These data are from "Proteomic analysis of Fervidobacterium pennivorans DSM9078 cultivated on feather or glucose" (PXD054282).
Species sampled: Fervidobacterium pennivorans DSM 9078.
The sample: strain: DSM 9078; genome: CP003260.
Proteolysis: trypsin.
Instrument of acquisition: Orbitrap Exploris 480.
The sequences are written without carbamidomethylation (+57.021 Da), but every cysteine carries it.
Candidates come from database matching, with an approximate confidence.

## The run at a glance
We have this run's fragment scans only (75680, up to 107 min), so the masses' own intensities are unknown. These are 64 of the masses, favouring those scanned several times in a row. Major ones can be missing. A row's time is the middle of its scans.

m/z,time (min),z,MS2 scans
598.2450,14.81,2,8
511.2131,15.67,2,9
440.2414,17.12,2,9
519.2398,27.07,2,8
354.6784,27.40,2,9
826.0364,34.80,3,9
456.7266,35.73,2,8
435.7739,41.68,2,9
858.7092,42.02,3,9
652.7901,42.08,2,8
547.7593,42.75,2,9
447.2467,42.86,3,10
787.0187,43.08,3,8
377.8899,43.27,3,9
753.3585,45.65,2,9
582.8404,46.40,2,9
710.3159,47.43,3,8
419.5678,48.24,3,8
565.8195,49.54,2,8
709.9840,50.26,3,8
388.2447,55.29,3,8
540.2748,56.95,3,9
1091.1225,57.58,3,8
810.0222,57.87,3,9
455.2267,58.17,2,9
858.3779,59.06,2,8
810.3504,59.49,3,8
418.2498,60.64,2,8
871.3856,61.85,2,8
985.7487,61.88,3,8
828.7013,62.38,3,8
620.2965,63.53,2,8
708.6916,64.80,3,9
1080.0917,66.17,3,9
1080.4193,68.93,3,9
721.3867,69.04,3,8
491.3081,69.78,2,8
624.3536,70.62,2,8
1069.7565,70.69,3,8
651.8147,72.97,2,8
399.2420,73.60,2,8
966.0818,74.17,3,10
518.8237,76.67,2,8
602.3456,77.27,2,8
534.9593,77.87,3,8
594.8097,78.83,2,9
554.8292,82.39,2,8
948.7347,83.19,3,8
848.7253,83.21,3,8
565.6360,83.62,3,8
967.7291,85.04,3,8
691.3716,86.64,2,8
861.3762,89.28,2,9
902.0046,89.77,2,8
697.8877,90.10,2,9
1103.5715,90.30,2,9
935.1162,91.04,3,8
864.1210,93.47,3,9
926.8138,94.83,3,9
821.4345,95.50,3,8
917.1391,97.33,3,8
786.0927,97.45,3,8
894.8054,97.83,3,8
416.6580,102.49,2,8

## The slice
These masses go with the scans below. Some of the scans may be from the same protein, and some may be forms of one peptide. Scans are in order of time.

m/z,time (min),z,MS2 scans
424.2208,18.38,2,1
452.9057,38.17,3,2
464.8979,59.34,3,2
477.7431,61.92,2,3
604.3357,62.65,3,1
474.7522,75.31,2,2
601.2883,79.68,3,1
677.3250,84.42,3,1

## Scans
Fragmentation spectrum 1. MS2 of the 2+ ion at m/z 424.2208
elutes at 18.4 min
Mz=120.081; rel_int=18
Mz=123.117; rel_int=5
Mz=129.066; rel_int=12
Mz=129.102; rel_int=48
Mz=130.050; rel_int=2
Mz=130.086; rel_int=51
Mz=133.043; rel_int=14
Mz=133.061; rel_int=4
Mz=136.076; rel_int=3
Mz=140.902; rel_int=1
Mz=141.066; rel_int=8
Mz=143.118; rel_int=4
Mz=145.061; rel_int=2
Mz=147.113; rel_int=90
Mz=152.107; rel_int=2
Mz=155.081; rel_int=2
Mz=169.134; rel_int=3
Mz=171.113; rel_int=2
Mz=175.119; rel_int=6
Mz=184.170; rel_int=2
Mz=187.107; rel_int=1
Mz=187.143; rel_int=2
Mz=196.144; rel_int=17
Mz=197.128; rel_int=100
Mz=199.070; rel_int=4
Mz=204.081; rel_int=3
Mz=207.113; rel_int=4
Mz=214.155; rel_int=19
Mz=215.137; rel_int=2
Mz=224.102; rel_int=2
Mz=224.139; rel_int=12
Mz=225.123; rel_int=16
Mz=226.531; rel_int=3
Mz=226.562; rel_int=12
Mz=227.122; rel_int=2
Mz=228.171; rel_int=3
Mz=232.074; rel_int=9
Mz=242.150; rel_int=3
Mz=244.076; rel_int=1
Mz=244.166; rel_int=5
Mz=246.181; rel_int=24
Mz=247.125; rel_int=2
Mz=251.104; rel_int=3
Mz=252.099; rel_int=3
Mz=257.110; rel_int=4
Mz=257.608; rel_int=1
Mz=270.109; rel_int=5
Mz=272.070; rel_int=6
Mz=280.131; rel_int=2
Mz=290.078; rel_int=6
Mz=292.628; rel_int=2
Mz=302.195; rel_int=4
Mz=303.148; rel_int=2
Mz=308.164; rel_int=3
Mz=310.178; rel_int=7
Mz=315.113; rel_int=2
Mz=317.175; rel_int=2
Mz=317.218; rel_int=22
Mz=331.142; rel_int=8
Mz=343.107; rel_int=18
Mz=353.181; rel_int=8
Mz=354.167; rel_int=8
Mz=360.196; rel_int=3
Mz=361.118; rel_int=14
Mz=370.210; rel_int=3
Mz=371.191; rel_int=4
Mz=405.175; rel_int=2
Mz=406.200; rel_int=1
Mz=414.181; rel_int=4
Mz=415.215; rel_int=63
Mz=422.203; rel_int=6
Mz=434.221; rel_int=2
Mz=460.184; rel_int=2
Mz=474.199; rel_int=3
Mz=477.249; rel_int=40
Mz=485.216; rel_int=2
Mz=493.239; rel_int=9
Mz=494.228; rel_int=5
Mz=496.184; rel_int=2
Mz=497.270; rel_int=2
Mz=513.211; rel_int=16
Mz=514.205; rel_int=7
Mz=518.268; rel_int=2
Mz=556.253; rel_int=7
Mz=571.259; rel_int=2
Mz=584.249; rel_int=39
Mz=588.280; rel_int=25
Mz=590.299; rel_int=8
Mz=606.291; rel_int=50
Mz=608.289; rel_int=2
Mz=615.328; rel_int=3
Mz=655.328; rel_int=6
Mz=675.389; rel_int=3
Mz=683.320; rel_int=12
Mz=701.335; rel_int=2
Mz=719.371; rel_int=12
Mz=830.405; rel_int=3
Top hit: QLECAVK
Reliability: confident
Also possible: none in contention
Annotation:
147.113 y1
246.181 y2
317.218 y3
477.249 y4
606.291 y5
719.371 y6
242.150 b2
371.191 b3
701.335 b6
129.102 y1-H2O
130.086 y1-NH3
228.171 y2-H2O
588.280 y5-H2O
224.139 b2-H2O
225.123 b2-NH3
353.181 b3-H2O
354.167 b3-NH3
513.211 b4-H2O
584.249 b5-H2O
683.320 b6-H2O
214.155 a2
415.215 precursor-H2O++
143.118 internal AV-CO
171.113 internal AV
204.081 internal CA-CO
232.074 internal CA
272.070 internal EC-H2O
290.078 internal EC
331.142 internal CAV
343.107 internal ECA-H2O
361.118 internal ECA
460.184 internal ECAV
474.199 internal LECA
133.043 imm. C(cam)

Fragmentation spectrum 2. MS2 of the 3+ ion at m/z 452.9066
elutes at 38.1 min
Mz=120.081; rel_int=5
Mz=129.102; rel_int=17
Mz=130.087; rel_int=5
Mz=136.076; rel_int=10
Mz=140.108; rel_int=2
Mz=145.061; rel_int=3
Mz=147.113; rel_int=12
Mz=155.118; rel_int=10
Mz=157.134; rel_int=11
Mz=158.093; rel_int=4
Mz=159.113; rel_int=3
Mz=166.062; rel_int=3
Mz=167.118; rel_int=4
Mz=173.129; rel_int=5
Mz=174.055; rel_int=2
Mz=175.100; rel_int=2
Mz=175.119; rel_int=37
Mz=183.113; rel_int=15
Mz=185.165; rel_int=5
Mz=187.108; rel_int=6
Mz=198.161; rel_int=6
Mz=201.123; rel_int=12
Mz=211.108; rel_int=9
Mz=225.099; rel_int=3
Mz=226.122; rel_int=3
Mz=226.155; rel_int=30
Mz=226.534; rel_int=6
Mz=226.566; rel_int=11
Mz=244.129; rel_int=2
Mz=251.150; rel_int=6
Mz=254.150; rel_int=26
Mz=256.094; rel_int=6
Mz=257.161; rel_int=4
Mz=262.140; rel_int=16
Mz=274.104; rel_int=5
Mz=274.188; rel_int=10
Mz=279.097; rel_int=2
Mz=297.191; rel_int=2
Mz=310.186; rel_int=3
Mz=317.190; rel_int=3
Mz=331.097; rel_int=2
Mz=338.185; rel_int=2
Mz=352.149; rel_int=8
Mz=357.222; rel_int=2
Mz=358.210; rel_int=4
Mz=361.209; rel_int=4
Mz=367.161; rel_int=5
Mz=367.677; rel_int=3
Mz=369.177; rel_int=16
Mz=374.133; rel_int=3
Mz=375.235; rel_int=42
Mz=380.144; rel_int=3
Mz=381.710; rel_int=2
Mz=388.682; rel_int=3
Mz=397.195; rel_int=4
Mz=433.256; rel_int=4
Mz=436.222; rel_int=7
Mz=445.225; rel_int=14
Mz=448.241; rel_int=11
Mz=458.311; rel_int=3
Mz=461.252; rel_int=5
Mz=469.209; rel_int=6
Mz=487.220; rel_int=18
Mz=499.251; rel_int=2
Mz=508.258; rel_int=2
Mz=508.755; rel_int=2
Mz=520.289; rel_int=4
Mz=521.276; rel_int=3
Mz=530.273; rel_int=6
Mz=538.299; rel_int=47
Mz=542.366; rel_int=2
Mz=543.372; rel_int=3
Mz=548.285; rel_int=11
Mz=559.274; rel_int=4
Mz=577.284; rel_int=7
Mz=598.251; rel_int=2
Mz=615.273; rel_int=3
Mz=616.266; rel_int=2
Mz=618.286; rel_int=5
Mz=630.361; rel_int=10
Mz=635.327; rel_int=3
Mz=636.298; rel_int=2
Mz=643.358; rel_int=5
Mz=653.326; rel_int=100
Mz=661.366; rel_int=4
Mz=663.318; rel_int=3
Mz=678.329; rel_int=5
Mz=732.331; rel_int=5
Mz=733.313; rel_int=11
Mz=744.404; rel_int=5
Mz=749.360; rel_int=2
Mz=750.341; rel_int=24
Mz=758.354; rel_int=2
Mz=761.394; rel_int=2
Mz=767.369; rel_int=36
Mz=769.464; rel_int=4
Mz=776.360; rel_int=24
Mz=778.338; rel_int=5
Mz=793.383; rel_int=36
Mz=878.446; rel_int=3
Top hit: EVIHSLTESVDK
Reliability: fairly confident
Also possible: none in contention
Annotation:
147.113 y1
262.140 y2
361.209 y3
448.241 y4
577.284 y5
678.329 y6
878.446 y8
508.258 y9++
548.285 b10++
129.102 y1-H2O
130.087 y1-NH3
244.129 y2-H2O
559.274 y5-H2O
499.251 y9-H2O++
211.108 b2-H2O
461.252 b4-H2O
661.366 b6-H2O
381.710 b7-H2O++
201.123 a2
508.755 y9++ iso1

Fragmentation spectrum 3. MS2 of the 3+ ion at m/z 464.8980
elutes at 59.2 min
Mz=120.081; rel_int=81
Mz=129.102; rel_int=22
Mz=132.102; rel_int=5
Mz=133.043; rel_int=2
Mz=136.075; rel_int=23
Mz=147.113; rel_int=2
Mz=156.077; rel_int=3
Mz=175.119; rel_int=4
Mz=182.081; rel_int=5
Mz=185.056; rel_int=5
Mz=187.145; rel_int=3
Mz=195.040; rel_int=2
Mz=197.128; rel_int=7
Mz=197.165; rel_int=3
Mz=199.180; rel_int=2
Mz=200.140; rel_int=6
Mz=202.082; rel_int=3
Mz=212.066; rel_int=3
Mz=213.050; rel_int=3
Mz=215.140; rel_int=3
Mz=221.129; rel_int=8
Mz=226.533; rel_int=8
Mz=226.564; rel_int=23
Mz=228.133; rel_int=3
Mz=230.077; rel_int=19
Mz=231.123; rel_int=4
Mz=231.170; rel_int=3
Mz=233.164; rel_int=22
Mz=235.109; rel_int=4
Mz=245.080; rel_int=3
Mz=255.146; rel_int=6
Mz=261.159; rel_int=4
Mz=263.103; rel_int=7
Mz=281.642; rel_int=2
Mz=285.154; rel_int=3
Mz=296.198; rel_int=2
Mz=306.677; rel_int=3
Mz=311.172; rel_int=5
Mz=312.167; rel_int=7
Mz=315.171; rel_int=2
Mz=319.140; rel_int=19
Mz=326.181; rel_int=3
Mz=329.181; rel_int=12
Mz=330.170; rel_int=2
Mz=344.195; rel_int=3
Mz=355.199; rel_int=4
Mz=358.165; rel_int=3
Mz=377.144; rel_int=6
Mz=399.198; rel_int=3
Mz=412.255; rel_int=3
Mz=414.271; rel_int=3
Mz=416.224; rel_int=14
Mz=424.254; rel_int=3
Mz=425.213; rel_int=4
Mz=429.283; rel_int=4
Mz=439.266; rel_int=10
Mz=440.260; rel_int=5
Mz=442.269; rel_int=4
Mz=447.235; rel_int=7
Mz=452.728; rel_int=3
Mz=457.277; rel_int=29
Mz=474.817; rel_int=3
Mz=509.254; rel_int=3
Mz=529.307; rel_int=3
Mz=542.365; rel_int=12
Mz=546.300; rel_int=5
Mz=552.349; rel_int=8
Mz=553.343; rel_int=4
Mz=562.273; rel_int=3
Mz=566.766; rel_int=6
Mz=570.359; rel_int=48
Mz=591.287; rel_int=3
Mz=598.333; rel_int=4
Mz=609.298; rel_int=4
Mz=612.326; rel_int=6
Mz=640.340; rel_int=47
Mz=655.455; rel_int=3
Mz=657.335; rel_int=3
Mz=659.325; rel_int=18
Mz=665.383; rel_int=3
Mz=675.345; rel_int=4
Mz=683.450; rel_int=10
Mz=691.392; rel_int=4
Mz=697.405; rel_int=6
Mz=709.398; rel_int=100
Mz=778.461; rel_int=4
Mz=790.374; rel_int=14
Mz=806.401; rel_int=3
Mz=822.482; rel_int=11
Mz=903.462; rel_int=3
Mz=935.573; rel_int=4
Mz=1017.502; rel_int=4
Top hit: LFDNLDEVKHY
Reliability: confident
Also possible: none in contention
Annotation:
182.081 y1
319.140 y2
447.235 y3
546.300 y4
675.345 y5
790.374 y6
903.462 y7
1017.502 y8
509.254 y8++
566.766 y9++
261.159 b2
657.335 y5-H2O
233.164 a2
377.144 internal FDN
120.081 imm. F
136.075 imm. Y

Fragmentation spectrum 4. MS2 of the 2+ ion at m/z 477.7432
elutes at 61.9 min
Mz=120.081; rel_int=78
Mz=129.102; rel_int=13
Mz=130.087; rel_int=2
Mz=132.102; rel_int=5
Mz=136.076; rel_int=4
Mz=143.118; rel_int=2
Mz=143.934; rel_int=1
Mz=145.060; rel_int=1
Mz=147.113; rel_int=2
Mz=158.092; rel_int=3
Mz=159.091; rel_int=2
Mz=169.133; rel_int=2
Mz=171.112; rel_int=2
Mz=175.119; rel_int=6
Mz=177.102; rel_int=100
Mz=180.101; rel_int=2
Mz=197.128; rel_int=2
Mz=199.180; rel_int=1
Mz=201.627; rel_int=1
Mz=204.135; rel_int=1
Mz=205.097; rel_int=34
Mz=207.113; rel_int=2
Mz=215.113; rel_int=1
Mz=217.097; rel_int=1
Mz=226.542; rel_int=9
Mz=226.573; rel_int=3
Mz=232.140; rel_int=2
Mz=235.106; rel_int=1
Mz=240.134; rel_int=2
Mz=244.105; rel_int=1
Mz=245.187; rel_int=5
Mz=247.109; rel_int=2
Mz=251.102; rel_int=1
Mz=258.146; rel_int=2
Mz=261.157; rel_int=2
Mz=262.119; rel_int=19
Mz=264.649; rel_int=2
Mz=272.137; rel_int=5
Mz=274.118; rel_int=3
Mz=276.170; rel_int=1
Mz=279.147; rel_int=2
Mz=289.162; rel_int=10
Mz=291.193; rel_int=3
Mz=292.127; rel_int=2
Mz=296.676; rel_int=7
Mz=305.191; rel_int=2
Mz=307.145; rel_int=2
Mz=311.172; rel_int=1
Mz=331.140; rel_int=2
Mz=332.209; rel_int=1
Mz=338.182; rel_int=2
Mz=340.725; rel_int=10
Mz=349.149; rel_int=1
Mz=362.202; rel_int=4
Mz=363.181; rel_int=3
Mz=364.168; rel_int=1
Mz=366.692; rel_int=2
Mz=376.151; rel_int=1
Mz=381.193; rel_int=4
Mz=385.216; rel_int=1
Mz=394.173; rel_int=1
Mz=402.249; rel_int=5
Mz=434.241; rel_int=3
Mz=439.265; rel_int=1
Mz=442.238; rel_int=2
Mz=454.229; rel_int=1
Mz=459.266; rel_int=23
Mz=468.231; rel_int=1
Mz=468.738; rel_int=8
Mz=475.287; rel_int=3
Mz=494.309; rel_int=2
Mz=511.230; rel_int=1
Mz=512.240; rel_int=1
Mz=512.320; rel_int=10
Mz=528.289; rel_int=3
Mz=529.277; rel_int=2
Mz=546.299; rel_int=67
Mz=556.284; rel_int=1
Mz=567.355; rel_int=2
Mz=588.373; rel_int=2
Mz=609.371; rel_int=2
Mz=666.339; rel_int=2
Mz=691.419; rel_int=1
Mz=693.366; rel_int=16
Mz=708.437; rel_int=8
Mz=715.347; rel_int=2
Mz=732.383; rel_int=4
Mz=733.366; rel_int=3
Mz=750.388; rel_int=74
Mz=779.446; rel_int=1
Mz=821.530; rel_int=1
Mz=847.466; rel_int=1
Top hit: no confident match

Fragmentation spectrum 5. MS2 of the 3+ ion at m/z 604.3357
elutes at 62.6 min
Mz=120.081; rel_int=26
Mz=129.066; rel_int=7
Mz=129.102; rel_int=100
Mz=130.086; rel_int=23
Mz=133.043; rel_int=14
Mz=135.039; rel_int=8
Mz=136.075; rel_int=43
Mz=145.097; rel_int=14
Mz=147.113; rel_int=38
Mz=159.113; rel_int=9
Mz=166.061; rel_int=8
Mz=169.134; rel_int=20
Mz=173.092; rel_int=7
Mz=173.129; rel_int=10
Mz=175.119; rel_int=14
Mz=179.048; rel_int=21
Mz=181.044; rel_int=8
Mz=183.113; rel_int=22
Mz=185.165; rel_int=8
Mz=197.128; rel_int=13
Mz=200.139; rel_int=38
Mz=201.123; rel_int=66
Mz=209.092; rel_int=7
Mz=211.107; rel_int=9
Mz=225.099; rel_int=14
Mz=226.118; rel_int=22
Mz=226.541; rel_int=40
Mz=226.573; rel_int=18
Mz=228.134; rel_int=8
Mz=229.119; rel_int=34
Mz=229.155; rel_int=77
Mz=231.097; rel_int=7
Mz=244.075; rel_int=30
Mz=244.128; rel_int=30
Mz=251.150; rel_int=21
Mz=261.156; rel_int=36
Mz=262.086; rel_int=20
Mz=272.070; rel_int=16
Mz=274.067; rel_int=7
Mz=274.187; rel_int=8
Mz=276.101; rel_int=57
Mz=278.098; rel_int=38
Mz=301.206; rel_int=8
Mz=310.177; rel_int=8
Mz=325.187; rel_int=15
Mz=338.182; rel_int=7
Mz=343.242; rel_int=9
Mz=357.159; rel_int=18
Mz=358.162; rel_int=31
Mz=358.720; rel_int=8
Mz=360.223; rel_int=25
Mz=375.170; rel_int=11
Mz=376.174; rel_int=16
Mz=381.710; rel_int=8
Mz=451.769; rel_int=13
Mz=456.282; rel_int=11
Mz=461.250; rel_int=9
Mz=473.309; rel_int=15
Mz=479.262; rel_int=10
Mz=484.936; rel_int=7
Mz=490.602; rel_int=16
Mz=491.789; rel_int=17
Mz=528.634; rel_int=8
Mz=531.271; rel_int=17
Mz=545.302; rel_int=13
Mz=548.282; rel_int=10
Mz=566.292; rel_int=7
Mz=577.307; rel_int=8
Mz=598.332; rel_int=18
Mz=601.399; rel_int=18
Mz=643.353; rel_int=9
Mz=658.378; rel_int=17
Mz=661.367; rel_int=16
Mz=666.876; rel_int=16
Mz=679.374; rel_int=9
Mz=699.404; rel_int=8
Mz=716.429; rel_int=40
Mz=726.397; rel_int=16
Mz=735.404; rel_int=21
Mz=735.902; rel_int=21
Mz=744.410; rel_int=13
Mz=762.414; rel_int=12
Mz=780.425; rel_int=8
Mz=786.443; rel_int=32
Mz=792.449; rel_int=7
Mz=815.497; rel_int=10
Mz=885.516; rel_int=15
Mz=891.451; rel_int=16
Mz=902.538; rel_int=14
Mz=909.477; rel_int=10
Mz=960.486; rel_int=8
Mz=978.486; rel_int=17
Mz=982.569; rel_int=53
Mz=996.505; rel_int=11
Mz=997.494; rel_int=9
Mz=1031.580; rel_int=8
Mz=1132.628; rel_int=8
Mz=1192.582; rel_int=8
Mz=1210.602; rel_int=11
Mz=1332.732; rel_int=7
Against scan 2, this peptide measures about 454.29 Da heavier. The peaks in common include scan 2's b10++ and y1. Moved by the same mass: that scan's y2 to 716.429 (y6 here), y3 to 815.497 (y7 here), y4 to 902.538 (y8 here), y5 to 1031.580 (y9 here), y6 to 1132.628 (y10 here).
Top hit: EVIHSLTESVDKIVNK
Reliability: confident
Also possible: none in contention
Annotation:
147.113 y1
261.156 y2
360.223 y3
473.309 y4
601.399 y5
301.206 y5++
716.429 y6
358.720 y6++
815.497 y7
902.538 y8
451.769 y8++
1031.580 y9
1132.628 y10
1332.732 y12
666.876 y12++
735.404 y13++
490.602 y13+++
229.119 b2
479.262 b4
566.292 b5
679.374 b6
780.425 b7
909.477 b8
996.505 b9
548.282 b10++
1210.602 b11
726.397 b13++
129.102 y1-H2O
130.086 y1-NH3
244.128 y2-NH3
456.282 y4-NH3
699.404 y6-NH3
885.516 y8-NH3
211.107 b2-H2O
461.250 b4-H2O
661.367 b6-H2O
762.414 b7-H2O
381.710 b7-H2O++
891.451 b8-H2O
978.486 b9-H2O
1192.582 b11-H2O
201.123 a2
598.332 precursor-H2O+++
338.182 internal IHS
735.902 y13++ iso1

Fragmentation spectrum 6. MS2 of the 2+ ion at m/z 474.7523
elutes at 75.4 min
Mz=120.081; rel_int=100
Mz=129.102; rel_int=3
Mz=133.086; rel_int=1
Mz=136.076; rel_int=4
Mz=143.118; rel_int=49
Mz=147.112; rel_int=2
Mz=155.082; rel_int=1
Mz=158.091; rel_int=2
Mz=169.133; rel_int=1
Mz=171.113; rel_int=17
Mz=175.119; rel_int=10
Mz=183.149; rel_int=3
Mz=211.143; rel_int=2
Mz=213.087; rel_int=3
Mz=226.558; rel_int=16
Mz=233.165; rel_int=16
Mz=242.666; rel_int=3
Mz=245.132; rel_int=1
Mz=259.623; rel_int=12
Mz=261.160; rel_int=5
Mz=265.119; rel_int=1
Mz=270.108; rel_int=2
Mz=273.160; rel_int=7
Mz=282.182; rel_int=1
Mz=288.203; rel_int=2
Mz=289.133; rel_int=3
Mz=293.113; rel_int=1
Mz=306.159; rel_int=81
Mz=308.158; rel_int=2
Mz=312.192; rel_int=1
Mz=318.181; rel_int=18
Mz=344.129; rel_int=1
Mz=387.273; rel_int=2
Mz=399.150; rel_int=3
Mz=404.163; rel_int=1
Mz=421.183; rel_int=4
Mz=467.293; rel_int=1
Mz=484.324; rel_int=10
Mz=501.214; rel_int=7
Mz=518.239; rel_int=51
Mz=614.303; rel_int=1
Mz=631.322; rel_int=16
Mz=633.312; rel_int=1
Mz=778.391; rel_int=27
Top hit: GLFLPDMR
Reliability: confident
Also possible: none in contention
Annotation:
175.119 y1
306.159 y2
421.183 y3
518.239 y4
259.623 y4++
631.322 y5
778.391 y6
171.113 b2
318.181 b3
158.091 y1-NH3
289.133 y2-NH3
404.163 y3-NH3
501.214 y4-NH3
143.118 a2
183.149 internal LP-CO
211.143 internal LP
213.087 internal PD
233.165 internal LF-CO
261.160 internal LF
344.129 internal PDM
120.081 imm. F

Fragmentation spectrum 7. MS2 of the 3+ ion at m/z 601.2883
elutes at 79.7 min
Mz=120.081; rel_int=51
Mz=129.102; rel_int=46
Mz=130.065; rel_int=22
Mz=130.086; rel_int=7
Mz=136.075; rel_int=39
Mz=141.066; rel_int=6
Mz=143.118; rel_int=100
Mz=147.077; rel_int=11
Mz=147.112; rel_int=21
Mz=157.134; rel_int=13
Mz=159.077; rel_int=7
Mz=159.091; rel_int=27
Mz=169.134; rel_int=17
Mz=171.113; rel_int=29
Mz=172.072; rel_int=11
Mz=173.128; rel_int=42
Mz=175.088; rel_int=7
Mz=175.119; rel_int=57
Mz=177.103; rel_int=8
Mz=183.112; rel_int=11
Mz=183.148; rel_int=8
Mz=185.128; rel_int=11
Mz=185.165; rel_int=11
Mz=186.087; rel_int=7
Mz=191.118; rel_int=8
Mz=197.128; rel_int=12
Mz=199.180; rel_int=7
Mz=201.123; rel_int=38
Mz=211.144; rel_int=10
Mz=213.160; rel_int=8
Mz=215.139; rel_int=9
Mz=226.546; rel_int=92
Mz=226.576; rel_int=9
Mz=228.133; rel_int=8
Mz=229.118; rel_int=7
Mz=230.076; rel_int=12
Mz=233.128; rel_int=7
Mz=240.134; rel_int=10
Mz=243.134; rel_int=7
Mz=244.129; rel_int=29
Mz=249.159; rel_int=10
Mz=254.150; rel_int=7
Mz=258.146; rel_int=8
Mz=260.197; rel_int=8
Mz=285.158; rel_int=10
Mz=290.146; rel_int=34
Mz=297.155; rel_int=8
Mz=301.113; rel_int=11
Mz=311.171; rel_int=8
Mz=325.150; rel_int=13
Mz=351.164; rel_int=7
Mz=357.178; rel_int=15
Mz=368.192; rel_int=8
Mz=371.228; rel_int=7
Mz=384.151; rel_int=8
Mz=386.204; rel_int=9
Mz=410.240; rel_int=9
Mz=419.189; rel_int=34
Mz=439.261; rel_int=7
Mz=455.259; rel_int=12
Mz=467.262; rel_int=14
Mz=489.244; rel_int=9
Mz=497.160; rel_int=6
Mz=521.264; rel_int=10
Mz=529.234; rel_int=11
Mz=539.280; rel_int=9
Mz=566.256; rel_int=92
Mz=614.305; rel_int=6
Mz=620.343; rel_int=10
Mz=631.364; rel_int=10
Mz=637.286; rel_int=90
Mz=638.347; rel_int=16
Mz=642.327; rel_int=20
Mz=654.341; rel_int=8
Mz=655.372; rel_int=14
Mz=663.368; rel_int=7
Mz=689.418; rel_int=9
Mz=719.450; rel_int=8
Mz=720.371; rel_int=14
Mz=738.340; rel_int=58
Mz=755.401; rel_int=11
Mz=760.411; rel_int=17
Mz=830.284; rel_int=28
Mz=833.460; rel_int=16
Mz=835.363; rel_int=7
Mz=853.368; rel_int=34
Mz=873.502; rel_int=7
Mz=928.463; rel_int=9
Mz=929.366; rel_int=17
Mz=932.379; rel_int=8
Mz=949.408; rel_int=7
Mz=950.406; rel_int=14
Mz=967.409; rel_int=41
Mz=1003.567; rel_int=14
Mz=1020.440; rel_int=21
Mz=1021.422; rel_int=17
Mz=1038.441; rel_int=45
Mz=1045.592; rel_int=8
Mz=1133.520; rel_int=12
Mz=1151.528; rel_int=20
Top hit: GFEHDEDVLEEELLK
Reliability: leaning
Also possible: none in contention
Annotation:
147.112 y1
260.197 y2
631.364 y5
760.411 y6
873.502 y7
830.284 b7
929.366 b8
129.102 y1-H2O
130.086 y1-NH3
177.103 a2
120.081 imm. F

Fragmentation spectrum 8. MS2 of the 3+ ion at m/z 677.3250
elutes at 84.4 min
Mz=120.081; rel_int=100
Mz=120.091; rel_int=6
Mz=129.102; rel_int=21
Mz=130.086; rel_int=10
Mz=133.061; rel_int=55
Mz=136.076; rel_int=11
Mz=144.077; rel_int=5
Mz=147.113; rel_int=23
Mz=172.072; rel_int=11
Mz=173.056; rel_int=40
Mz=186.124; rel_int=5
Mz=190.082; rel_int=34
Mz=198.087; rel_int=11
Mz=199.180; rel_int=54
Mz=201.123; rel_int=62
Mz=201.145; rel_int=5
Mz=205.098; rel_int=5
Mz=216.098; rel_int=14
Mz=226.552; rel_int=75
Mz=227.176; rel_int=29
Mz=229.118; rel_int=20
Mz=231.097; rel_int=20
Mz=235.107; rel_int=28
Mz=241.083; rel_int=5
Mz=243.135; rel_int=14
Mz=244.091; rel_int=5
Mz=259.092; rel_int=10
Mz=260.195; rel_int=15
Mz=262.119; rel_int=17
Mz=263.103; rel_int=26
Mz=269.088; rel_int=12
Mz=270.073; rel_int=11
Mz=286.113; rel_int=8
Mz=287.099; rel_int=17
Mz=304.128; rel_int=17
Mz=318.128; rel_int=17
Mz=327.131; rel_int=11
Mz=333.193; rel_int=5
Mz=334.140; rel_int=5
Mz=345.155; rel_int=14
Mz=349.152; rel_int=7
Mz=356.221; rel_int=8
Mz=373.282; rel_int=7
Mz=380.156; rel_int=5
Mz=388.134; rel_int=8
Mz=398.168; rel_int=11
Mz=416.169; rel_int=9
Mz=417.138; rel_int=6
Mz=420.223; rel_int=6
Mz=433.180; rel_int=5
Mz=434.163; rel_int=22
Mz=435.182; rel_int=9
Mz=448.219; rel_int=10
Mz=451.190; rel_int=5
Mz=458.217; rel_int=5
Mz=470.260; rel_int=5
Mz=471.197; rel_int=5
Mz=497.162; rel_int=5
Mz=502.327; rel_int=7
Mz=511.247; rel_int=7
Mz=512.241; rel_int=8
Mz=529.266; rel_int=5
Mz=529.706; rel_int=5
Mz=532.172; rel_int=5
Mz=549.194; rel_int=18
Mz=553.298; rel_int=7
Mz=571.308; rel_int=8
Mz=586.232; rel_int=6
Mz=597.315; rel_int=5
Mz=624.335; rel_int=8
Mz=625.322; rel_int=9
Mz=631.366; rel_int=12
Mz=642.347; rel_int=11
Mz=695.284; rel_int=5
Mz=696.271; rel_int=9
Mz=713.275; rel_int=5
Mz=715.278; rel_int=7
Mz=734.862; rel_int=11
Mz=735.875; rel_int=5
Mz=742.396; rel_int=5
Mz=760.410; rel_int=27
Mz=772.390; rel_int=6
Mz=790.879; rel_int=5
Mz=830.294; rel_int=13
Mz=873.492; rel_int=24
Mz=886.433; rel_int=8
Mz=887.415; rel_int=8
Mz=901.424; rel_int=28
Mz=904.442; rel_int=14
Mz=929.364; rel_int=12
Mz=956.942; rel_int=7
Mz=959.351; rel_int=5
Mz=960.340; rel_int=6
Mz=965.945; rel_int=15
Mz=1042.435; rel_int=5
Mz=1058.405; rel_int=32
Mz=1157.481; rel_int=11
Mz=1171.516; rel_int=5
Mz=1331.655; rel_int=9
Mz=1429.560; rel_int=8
Top hit: VEGFEHDEDVLEEELLK
Reliability: confident
Also possible: none in contention
Annotation:
147.113 y1
260.195 y2
373.282 y3
502.327 y4
631.366 y5
760.410 y6
873.492 y7
1331.655 y11
734.862 y12++
901.424 y15++
965.945 y16++
229.118 b2
1058.405 b9
529.706 b9++
1157.481 b10
129.102 y1-H2O
130.086 y1-NH3
742.396 y6-H2O
790.879 y13-NH3++
956.942 y16-H2O++
201.123 a2
334.140 internal EGF
388.134 internal EEE
471.197 internal GFEH
497.162 internal HDED
120.081 imm. F

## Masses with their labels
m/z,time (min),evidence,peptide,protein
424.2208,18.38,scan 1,QLECAVK,TIGR00153 family protein (H9UE64)
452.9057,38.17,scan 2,EVIHSLTESVDK,TIGR00153 family protein (H9UE64)
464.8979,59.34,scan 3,LFDNLDEVKHY,TIGR00153 family protein (H9UE64)
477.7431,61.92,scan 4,not assigned,-
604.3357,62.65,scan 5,EVIHSLTESVDKIVNK,TIGR00153 family protein (H9UE64)
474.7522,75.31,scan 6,GLFLPDMR,TIGR00153 family protein (H9UE64)
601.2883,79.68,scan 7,GFEHDEDVLEEELLK (uncertain),"TIGR00153 family protein (H9UE64), if the peptide is right"
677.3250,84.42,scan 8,VEGFEHDEDVLEEELLK,TIGR00153 family protein (H9UE64)

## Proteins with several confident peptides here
- Scans 1, 2, 3, 5, 6 and 8: 6 peptides of TIGR00153 family protein (Ferpe_1754, H9UE64). These scans cover residues 73-96, 122-128, 140-150 and 154-170 of its 215 residues. Scan 7 may belong here too.